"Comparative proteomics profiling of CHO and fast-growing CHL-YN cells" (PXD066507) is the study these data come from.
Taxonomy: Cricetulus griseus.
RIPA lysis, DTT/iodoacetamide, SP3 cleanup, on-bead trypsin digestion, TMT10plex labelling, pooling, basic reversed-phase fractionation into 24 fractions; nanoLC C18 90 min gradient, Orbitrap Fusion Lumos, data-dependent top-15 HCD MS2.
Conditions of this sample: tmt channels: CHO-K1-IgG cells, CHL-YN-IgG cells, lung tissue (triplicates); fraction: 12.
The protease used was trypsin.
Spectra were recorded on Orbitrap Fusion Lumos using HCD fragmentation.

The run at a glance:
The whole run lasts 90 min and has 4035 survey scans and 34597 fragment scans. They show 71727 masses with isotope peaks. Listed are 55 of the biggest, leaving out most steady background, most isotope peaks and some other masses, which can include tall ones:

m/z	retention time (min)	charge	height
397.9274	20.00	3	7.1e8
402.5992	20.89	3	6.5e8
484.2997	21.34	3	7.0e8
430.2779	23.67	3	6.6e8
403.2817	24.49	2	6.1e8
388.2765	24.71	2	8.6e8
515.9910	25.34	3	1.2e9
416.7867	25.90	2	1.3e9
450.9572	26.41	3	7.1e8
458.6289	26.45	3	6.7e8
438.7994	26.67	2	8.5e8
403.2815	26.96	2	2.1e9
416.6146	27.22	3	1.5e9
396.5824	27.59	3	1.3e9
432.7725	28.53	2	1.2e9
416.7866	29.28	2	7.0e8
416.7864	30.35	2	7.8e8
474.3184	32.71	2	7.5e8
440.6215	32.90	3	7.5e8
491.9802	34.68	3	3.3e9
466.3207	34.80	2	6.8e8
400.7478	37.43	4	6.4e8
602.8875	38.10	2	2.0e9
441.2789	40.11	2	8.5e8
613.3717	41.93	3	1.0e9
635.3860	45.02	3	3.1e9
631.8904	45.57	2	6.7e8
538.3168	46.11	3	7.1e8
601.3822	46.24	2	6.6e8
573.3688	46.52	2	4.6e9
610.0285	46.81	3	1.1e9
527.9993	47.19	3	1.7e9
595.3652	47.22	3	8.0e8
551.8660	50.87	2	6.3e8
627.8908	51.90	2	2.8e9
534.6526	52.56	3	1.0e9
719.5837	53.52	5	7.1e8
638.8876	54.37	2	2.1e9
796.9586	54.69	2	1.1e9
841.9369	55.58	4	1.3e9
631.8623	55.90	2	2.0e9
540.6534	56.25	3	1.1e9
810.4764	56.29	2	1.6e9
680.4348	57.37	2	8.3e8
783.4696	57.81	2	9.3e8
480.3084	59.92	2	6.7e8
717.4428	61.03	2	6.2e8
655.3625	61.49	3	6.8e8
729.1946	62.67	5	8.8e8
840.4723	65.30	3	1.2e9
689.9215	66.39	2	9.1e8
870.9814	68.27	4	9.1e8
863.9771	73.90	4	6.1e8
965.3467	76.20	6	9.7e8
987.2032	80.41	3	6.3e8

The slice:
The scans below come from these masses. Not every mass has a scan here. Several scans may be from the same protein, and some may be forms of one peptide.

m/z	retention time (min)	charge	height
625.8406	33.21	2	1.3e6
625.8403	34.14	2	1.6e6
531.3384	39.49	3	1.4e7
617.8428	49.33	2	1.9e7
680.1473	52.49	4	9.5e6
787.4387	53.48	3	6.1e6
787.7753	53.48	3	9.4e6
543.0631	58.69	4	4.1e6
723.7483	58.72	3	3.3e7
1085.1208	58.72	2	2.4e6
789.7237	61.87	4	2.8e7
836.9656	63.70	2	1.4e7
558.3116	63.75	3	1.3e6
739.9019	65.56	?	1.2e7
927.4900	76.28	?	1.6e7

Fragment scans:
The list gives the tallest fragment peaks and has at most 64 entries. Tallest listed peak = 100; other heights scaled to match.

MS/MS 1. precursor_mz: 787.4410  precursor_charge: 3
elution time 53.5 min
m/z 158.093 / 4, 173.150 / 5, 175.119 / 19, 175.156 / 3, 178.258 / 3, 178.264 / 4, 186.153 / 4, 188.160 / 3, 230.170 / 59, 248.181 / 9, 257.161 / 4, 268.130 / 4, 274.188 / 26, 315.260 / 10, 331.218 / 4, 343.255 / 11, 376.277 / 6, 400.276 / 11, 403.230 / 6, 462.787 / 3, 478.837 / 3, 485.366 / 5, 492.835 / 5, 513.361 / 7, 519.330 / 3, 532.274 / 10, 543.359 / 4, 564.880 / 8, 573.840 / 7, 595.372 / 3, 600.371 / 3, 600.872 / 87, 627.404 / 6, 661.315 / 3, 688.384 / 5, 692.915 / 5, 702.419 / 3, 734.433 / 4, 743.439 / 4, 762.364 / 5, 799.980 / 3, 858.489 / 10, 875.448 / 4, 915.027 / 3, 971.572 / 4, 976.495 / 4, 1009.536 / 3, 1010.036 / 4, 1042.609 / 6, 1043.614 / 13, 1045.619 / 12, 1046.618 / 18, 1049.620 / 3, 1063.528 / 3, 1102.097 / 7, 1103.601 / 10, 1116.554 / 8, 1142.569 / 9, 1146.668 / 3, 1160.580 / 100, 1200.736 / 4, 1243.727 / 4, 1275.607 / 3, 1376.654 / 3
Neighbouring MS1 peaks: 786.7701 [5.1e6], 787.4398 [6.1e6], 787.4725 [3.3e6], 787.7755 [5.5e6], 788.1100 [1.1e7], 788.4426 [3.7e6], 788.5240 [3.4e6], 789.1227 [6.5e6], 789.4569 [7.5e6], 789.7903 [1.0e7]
Candidate: [+229.1629]-LGINK[+229.1629]TDPSTLTEEEVR, confident
From: Monofunctional C1-tetrahydrofolate synthase, mitochondrial (Mthfd1l, G3GU10)
Peaks accounted for: y1 = 175.119, y2 = 274.188, y3 = 403.230, y4 = 532.274, y5 = 661.315, y6 = 762.364, y7 = 875.448, y8 = 976.495, y9 = 1063.528, y10 = 1160.580, y11 = 1275.607, y12 = 1376.654, y16++ = 1009.536, b1 = 343.255, b2 = 400.276, b3 = 513.361, b4 = 627.404, b5++ = 492.835, b6++ = 543.359, b7 = 1200.736, b7++ = 600.872, b9++ = 692.915, b10++ = 743.439, b11++ = 799.980, b13++ = 915.027, y1-NH3 = 158.093, y2-NH3 = 257.161, y10-H2O = 1142.569, b10-H2O++ = 734.433, a1 = 315.260, a3 = 485.366, int(NK[+229.1629]TD) = 688.384, whole tag = 230.170, y16++ iso1 = 1010.036

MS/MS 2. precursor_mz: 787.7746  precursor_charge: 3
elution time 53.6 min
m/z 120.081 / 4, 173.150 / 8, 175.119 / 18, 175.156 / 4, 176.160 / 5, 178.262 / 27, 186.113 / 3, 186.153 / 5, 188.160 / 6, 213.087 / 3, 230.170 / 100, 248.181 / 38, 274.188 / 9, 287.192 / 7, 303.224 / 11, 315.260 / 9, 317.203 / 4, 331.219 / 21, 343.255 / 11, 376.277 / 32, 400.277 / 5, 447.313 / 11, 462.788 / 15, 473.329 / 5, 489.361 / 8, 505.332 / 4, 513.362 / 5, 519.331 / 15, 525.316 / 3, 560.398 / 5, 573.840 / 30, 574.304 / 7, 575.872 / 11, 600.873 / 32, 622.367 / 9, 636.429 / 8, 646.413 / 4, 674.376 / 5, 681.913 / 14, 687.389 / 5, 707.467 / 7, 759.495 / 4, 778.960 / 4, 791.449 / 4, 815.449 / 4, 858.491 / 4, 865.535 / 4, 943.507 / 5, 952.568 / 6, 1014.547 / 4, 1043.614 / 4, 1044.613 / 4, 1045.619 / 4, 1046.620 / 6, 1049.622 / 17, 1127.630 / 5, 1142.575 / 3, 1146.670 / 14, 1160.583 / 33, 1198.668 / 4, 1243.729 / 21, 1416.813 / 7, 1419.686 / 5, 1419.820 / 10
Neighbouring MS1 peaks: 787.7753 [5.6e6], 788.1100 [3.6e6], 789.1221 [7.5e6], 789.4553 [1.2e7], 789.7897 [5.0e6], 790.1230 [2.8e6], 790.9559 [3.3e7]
Candidate: [+229.1629]-LGINK[+229.1629]TDPSTLTEEEVR via the M+1 peak, leaning
From: Monofunctional C1-tetrahydrofolate synthase, mitochondrial (Mthfd1l, G3GU10), if the peptide is right
Peaks accounted for: y1 = 175.119, y2 = 274.188, y10 = 1160.583, b1 = 343.255, b2 = 400.277, b3 = 513.362, b7++ = 600.873, y10-H2O = 1142.575, a1 = 315.260, whole tag = 230.170

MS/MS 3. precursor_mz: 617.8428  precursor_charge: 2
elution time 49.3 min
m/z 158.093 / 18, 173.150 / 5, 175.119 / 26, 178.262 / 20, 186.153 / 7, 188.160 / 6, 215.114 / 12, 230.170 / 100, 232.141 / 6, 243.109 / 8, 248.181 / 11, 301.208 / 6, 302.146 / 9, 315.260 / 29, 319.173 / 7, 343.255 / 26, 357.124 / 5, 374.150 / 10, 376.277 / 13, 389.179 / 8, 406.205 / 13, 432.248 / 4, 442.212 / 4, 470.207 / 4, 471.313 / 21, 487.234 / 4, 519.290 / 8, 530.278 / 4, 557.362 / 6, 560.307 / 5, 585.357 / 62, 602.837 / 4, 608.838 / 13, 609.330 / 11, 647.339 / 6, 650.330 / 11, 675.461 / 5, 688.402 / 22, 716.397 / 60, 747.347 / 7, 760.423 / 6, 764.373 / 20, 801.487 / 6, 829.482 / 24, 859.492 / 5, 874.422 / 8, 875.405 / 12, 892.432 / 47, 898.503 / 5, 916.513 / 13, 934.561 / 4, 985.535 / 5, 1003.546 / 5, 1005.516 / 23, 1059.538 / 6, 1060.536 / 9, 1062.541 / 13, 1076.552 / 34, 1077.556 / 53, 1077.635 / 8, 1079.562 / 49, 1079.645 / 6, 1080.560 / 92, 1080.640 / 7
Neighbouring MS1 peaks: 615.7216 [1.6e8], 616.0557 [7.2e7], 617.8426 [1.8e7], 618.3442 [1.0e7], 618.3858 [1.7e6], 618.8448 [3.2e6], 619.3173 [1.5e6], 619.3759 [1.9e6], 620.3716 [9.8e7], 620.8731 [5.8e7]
Candidate: [+229.1629]-IQNMISSGR, confident
From: Monofunctional C1-tetrahydrofolate synthase, mitochondrial (Mthfd1l, G3GU10)
Peaks accounted for: y1 = 175.119, y2 = 232.141, y3 = 319.173, y4 = 406.205, y5 = 519.290, y6 = 650.330, y7 = 764.373, y8 = 892.432, b1 = 343.255, b2 = 471.313, b3 = 585.357, b4 = 716.397, b5 = 829.482, b6 = 916.513, b7 = 1003.546, y1-NH3 = 158.093, y2-NH3 = 215.114, y3-NH3 = 302.146, y4-NH3 = 389.179, y7-NH3 = 747.347, y8-H2O = 874.422, y8-NH3 = 875.405, b6-H2O = 898.503, b7-H2O = 985.535, a1 = 315.260, a3 = 557.362, a4 = 688.402, a5 = 801.487, precursor-H2O++ = 608.838, precursor-NH3++ = 609.330, int(QN) = 243.109, int(QNM) = 374.150, int(QNMI) = 487.234, whole tag = 230.170

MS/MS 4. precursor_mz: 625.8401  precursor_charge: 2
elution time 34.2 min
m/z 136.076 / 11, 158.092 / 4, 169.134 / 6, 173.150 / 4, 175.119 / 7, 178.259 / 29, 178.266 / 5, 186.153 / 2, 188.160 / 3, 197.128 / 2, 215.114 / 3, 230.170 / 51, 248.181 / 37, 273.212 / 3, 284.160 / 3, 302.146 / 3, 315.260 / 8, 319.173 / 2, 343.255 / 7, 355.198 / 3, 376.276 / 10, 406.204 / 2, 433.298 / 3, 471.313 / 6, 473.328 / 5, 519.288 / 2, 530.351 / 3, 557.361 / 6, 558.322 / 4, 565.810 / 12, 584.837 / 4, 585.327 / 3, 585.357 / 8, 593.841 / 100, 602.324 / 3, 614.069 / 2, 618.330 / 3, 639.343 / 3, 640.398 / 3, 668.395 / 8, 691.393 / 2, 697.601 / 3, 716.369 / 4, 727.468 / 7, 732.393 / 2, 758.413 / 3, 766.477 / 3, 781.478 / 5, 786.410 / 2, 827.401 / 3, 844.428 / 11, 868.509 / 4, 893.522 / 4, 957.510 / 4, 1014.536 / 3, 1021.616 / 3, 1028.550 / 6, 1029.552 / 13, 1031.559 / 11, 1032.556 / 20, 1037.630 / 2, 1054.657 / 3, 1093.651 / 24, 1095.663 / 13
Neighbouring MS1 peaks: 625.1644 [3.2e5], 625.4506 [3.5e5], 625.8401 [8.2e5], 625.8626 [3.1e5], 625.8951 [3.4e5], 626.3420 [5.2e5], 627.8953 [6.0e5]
Against scan 3, this peptide measures about 15.99 Da heavier. Shared peaks include scan 3's b1, b2, b3, y1, y3, y4 and y5. Shifted by that mass: that scan's b4 to 732.393.
Candidate: [+229.1629]-IQNM[+15.9949]ISSGR, fairly confident
From: Monofunctional C1-tetrahydrofolate synthase, mitochondrial (Mthfd1l, G3GU10)
Peaks accounted for: y1 = 175.119, y3 = 319.173, y4 = 406.204, y5 = 519.288, b1 = 343.255, b2 = 471.313, b3 = 585.357, b4 = 732.393, y1-NH3 = 158.092, y2-NH3 = 215.114, y3-NH3 = 302.146, y6-CH4SO = 602.324, y7-CH4SO = 716.369, y8-CH4SO = 844.428, b4-CH4SO = 668.395, b5-CH4SO = 781.478, b6-CH4SO = 868.509, a1 = 315.260, a3 = 557.361, precursor-CH4SO++ = 593.841, whole tag = 230.170

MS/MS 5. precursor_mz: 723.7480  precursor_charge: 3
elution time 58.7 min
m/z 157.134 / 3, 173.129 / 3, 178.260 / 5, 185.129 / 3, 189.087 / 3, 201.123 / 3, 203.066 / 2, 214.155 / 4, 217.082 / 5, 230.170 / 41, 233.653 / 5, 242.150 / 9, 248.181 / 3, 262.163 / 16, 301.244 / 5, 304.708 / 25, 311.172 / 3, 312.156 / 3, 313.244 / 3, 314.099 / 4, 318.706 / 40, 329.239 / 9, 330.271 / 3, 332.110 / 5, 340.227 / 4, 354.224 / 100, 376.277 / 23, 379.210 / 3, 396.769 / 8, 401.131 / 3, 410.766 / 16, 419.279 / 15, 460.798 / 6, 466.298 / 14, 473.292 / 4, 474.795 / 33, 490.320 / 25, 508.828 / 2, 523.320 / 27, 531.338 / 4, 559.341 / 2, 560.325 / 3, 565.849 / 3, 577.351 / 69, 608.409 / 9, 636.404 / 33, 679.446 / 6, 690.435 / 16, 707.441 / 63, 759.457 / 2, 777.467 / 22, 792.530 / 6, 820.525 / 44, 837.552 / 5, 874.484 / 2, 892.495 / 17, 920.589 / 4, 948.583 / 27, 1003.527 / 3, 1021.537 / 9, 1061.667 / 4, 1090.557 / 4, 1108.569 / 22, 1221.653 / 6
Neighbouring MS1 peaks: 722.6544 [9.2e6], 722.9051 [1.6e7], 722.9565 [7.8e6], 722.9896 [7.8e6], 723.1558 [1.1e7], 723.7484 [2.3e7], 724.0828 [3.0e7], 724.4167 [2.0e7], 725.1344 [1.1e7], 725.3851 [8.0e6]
Candidate: [+229.1629]-VHGLALQISEDSLSNK[+229.1629], confident
From: Monofunctional C1-tetrahydrofolate synthase, mitochondrial (Mthfd1l, G3GU10)
Peaks accounted for: y1 = 376.277, y2 = 490.320, y3 = 577.351, y4 = 690.435, y5 = 777.467, y6 = 892.495, y7 = 1021.537, y8 = 1108.569, y9 = 1221.653, b1 = 329.239, b2 = 466.298, b2++ = 233.653, b3 = 523.320, b3++ = 262.163, b4 = 636.404, b4++ = 318.706, b5 = 707.441, b5++ = 354.224, b6 = 820.525, b6++ = 410.766, b7 = 948.583, b7++ = 474.795, b8 = 1061.667, b8++ = 531.338, y2-NH3 = 473.292, y3-H2O = 559.341, y3-NH3 = 560.325, y5-H2O = 759.457, y6-H2O = 874.484, y7-H2O = 1003.527, y8-H2O = 1090.557, b9-H2O++ = 565.849, a1 = 301.244, a4 = 608.409, a5 = 679.446, a6 = 792.530, a7 = 920.589, int(LA-CO) = 157.134, int(IS-CO) = 173.129, int(LA) = 185.129, int(SE-CO) = 189.087, int(IS) = 201.123, int(DS) = 203.066, int(LQ-CO) = 214.155, int(SE) = 217.082, int(LQ) = 242.150, int(SED-H2O) = 314.099, int(SED) = 332.110, int(HGLA) = 379.210, whole tag = 230.170

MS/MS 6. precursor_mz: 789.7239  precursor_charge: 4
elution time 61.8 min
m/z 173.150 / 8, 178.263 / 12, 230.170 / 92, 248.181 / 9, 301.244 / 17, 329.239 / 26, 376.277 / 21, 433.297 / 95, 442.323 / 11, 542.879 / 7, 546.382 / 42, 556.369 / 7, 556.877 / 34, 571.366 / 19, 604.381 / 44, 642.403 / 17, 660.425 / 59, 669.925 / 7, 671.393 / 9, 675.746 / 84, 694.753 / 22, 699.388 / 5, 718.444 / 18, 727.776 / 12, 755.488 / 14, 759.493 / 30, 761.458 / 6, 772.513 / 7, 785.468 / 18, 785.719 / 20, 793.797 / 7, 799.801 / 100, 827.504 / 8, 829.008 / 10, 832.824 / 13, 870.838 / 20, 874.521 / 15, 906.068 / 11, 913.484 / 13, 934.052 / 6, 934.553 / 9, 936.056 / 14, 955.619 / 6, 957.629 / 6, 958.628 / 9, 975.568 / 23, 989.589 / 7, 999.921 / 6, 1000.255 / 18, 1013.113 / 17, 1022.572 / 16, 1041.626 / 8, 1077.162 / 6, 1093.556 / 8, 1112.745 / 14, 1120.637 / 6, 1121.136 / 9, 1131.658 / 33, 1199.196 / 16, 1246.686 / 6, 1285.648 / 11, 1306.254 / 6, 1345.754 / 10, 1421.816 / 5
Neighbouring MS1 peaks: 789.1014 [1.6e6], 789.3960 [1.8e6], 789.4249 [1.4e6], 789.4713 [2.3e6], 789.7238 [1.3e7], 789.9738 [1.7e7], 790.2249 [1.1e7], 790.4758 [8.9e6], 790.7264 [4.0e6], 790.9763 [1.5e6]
Candidate: [+229.1629]-VLEALK[+229.1629]PEK[+229.1629]DVDGVTDVNLGK[+229.1629], confident
From: Monofunctional C1-tetrahydrofolate synthase, mitochondrial (Mthfd1l, G3GU10)
Peaks accounted for: y1 = 376.277, y2 = 433.297, y3 = 546.382, y4 = 660.425, y5 = 759.493, y6 = 874.521, y7 = 975.568, y9 = 1131.658, y10 = 1246.686, y11 = 1345.754, y15++ = 1022.572, b1 = 329.239, b2 = 442.323, b3 = 571.366, b4 = 642.403, b5 = 755.488, b6 = 1112.745, b6++ = 556.877, b8++ = 669.925, b10++ = 906.068, b10+++ = 604.381, b12++ = 1013.113, b12+++ = 675.746, b13++ = 1041.626, b13+++ = 694.753, b14+++ = 727.776, b15+++ = 761.458, b16++ = 1199.196, b16+++ = 799.801, b17+++ = 832.824, b18+++ = 870.838, a1 = 301.244, precursor-NH3++++ = 785.468, int(PEK[+229.1629]D) = 699.388, int(PEK[+229.1629]DVD) = 913.484, whole tag = 230.170, precursor-NH3++++ iso1 = 785.719

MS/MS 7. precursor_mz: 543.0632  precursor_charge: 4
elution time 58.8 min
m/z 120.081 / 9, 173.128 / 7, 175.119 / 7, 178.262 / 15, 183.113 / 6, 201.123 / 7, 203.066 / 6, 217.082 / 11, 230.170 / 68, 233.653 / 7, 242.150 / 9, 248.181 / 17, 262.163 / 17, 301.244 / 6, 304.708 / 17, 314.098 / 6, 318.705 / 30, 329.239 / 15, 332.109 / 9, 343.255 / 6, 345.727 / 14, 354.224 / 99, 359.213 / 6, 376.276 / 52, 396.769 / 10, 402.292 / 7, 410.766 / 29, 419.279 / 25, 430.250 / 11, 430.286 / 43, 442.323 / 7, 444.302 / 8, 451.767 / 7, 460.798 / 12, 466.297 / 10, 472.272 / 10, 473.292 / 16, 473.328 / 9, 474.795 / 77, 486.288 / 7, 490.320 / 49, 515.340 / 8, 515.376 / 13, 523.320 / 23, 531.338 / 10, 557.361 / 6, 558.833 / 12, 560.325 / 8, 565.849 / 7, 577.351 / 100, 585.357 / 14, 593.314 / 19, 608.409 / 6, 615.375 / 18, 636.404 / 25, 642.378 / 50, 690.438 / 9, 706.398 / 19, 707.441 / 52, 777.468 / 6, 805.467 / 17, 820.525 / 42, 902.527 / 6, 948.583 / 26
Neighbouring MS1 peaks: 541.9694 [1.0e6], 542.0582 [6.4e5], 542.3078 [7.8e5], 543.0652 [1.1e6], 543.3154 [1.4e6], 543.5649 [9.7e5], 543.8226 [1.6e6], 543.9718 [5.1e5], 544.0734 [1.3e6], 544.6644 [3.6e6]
Same neutral mass as scan 5, at another charge and at about the same time. Shared peaks include that scan's b7, b7++, b8++, y1, y2, y3, y4 and y5.
Candidate: [+229.1629]-VHGLALQISEDSLSNK[+229.1629], confident
From: Monofunctional C1-tetrahydrofolate synthase, mitochondrial (Mthfd1l, G3GU10)
Peaks accounted for: y1 = 376.276, y2 = 490.320, y3 = 577.351, y4 = 690.438, y5 = 777.468, b1 = 329.239, b2 = 466.297, b2++ = 233.653, b3 = 523.320, b3++ = 262.163, b4 = 636.404, b4++ = 318.705, b5 = 707.441, b5++ = 354.224, b6 = 820.525, b6++ = 410.766, b7 = 948.583, b7++ = 474.795, b8++ = 531.338, y2-NH3 = 473.292, y3-NH3 = 560.325, b9-H2O++ = 565.849, a1 = 301.244, a4 = 608.409, int(IS-CO) = 173.128, int(IS-H2O) = 183.113, int(IS) = 201.123, int(DS) = 203.066, int(SE) = 217.082, int(LQ) = 242.150, int(SED-H2O) = 314.098, int(SED) = 332.109, whole tag = 230.170

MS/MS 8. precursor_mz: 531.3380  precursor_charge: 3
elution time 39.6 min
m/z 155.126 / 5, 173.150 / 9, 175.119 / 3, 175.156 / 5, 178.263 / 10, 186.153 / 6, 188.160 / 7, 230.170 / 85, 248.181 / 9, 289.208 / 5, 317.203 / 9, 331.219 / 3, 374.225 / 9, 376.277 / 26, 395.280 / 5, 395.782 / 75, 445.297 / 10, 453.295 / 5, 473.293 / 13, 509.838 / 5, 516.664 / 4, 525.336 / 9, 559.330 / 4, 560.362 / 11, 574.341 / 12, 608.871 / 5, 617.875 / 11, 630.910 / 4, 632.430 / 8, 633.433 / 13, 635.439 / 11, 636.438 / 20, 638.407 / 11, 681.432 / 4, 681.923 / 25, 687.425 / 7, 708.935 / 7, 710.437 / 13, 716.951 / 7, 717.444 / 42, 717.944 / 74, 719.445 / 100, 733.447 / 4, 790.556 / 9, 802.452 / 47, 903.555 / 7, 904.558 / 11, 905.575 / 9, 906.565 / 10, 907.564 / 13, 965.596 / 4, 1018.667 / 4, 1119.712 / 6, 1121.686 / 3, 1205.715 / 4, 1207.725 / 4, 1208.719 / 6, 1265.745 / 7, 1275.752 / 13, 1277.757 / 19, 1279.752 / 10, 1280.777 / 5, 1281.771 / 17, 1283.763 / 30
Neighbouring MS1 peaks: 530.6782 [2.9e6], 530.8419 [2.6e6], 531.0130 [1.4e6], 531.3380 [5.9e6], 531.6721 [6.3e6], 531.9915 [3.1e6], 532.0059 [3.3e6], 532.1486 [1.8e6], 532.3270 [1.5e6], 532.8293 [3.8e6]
Candidate: [+229.1629]-SGVTLDGK[+229.1629]K[+229.1629], confident
From: Monofunctional C1-tetrahydrofolate synthase, mitochondrial (Mthfd1l, G3GU10)
Peaks accounted for: y1 = 376.277, y3 = 790.556, y3++ = 395.782, y4 = 905.575, y4++ = 453.295, y5 = 1018.667, y5++ = 509.838, y6 = 1119.712, y6++ = 560.362, y8++ = 638.407, b1 = 317.203, b2 = 374.225, b3 = 473.293, b4 = 574.341, b5 = 687.425, b6 = 802.452, b8++ = 608.871, a1 = 289.208, a3 = 445.297, precursor-H2O+++ = 525.336, whole tag = 230.170

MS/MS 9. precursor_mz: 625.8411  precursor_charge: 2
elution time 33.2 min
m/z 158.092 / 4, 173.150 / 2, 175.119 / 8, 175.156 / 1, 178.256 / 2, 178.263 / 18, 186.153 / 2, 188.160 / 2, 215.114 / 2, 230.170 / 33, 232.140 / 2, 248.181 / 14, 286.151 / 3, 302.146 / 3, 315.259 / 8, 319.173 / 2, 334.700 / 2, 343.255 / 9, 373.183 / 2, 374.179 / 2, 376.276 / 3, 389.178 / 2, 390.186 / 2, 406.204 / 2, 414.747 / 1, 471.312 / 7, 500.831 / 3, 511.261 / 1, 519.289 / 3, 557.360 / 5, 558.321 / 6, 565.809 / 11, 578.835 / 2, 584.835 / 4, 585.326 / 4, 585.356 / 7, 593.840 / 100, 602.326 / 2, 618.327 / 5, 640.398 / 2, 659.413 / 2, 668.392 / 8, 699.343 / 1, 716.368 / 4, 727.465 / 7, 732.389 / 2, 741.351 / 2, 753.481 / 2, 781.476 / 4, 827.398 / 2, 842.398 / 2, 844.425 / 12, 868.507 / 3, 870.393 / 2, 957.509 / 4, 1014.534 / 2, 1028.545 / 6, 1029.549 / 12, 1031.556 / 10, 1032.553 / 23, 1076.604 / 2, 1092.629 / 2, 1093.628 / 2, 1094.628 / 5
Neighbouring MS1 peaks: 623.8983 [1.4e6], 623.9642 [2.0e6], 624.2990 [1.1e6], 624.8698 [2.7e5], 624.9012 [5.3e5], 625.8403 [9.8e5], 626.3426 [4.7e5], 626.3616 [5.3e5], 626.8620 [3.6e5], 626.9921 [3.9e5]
Same precursor as scan 4. Recurring here: scan 4's b1, b2, b3, b4, y1, y3, y4 and y5.
Candidate: [+229.1629]-IQNM[+15.9949]ISSGR, confident
From: Monofunctional C1-tetrahydrofolate synthase, mitochondrial (Mthfd1l, G3GU10)
Peaks accounted for: y1 = 175.119, y2 = 232.140, y3 = 319.173, y4 = 406.204, y5 = 519.289, b1 = 343.255, b2 = 471.312, b3 = 585.356, b4 = 732.389, y1-NH3 = 158.092, y2-NH3 = 215.114, y3-NH3 = 302.146, y4-NH3 = 389.178, y6-CH4SO = 602.326, y7-CH4SO = 716.368, y8-CH4SO = 844.425, b4-CH4SO = 668.392, b5-CH4SO = 781.476, b6-CH4SO = 868.507, a1 = 315.259, a3 = 557.360, precursor-CH4SO++ = 593.840, whole tag = 230.170

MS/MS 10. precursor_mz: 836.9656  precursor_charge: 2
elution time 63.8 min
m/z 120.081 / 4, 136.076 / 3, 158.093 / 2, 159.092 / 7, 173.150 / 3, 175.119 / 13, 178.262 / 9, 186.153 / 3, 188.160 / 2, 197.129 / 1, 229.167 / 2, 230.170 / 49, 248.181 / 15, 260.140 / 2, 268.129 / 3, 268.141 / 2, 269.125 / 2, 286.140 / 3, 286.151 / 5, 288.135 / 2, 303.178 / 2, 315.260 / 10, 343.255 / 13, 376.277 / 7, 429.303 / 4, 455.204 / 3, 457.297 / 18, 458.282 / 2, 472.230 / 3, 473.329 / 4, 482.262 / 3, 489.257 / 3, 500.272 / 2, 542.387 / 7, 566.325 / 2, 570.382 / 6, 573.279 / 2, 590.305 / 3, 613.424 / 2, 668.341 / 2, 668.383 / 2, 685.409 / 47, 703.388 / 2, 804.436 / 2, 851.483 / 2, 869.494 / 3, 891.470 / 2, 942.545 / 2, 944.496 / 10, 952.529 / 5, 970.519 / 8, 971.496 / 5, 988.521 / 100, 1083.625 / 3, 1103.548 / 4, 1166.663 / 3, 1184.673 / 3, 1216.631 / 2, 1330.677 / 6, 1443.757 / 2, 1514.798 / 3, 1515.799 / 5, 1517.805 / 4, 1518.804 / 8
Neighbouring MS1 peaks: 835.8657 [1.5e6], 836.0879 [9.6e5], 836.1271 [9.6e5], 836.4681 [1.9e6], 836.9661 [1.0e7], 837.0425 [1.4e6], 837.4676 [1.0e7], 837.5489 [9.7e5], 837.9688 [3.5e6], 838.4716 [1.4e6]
Candidate: [+229.1629]-LNIDPSTITWQR, confident
From: Monofunctional C1-tetrahydrofolate synthase, mitochondrial (Mthfd1l, G3GU10)
Peaks accounted for: y1 = 175.119, y2 = 303.178, y3 = 489.257, y4 = 590.305, y5 = 703.388, y6 = 804.436, y7 = 891.470, y8 = 988.521, y9 = 1103.548, y10 = 1216.631, y11 = 1330.677, b1 = 343.255, b2 = 457.297, b3 = 570.382, b4 = 685.409, b6 = 869.494, b8 = 1083.625, b9 = 1184.673, y1-NH3 = 158.093, y2-NH3 = 286.151, y3-NH3 = 472.230, y4-NH3 = 573.279, y8-H2O = 970.519, y8-NH3 = 971.496, b4-NH3 = 668.383, b6-H2O = 851.483, b7-H2O = 952.529, b9-H2O = 1166.663, a1 = 315.260, a2 = 429.303, a3 = 542.387, int(TW-CO) = 260.140, int(PST-H2O) = 268.129, int(PST) = 286.140, int(TW) = 288.135, int(PSTIT) = 500.272, imm W = 159.092, whole tag = 230.170

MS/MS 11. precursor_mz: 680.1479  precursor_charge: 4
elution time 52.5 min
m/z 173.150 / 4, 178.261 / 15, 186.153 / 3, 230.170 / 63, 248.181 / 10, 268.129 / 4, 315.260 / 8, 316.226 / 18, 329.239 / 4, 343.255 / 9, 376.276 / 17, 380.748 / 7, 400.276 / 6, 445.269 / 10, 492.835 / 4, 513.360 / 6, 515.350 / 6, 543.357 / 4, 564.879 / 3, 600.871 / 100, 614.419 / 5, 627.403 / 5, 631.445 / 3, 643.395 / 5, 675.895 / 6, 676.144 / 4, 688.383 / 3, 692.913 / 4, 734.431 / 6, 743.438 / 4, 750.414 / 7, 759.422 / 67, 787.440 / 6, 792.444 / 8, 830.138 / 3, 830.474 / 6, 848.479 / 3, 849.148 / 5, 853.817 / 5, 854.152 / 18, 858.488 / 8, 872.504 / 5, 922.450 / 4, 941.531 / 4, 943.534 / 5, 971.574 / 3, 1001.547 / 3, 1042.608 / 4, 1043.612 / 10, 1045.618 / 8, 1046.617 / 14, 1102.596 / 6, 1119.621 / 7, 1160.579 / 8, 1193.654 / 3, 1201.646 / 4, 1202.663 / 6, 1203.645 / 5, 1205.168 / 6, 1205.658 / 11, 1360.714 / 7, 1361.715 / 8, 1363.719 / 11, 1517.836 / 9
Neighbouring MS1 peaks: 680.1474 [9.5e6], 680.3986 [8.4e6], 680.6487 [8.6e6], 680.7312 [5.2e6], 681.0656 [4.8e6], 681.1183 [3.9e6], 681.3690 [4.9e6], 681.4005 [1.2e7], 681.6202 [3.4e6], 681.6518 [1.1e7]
Against scan 1, the neutral mass is about 357.26 Da heavier. Shared peaks include scan 1's b2, b3, b4, b5++, b6++, b7++, b9++ and b10++. Shifted by that mass: that scan's y2 to 631.445 (y3 here), y6 to 1119.621 (y7 here), y10 to 1517.836 (y11 here).
Candidate: [+229.1629]-LGINK[+229.1629]TDPSTLTEEEVRK[+229.1629], confident
From: Monofunctional C1-tetrahydrofolate synthase, mitochondrial (Mthfd1l, G3GU10)
Peaks accounted for: y1 = 376.276, y3 = 631.445, y3++ = 316.226, y4++ = 380.748, y5++ = 445.269, y7 = 1119.621, y11 = 1517.836, y11++ = 759.422, y17+++ = 792.444, b1 = 343.255, b2 = 400.276, b3 = 513.360, b4 = 627.403, b5++ = 492.835, b6++ = 543.357, b7++ = 600.871, b9++ = 692.913, b10++ = 743.438, y2-NH3 = 515.350, y3-NH3 = 614.419, y5-NH3 = 872.504, y6-NH3 = 1001.547, y7-NH3 = 1102.596, y11-H2O++ = 750.414, b10-H2O++ = 734.431, a1 = 315.260, precursor-NH3++++ = 675.895, int(NK[+229.1629]TD) = 688.383, whole tag = 230.170, precursor-NH3++++ iso1 = 676.144

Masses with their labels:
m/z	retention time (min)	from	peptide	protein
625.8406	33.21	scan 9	[+229.1629]-IQNM[+15.9949]ISSGR	Mthfd1l
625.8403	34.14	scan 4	[+229.1629]-IQNM[+15.9949]ISSGR	Mthfd1l
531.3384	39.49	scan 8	[+229.1629]-SGVTLDGK[+229.1629]K[+229.1629]	Mthfd1l
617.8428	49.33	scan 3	[+229.1629]-IQNMISSGR	Mthfd1l
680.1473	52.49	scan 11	[+229.1629]-LGINK[+229.1629]TDPSTLTEEEVRK[+229.1629]	Mthfd1l
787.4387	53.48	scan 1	[+229.1629]-LGINK[+229.1629]TDPSTLTEEEVR	Mthfd1l
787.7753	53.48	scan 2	[+229.1629]-LGINK[+229.1629]TDPSTLTEEEVR via the M+1 peak (uncertain)	Mthfd1l, if the peptide is right
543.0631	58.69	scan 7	[+229.1629]-VHGLALQISEDSLSNK[+229.1629]	Mthfd1l
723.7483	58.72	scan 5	[+229.1629]-VHGLALQISEDSLSNK[+229.1629]	Mthfd1l
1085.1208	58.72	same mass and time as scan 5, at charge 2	[+229.1629]-VHGLALQISEDSLSNK[+229.1629]	Mthfd1l
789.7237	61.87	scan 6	[+229.1629]-VLEALK[+229.1629]PEK[+229.1629]DVDGVTDVNLGK[+229.1629]	Mthfd1l
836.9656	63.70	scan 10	[+229.1629]-LNIDPSTITWQR	Mthfd1l
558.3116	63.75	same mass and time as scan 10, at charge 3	[+229.1629]-LNIDPSTITWQR	Mthfd1l
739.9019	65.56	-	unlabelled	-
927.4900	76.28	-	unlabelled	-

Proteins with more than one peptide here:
- Scans 1, 3, 4, 5, 6, 7, 8, 9, 10 and 11: 7 peptides of Monofunctional C1-tetrahydrofolate synthase, mitochondrial (Mthfd1l, G3GU10). These scans cover residues 150-186, 211-219, 324-332, 540-557 and 561-572 of its 975 residues. Scan 2 may belong here too.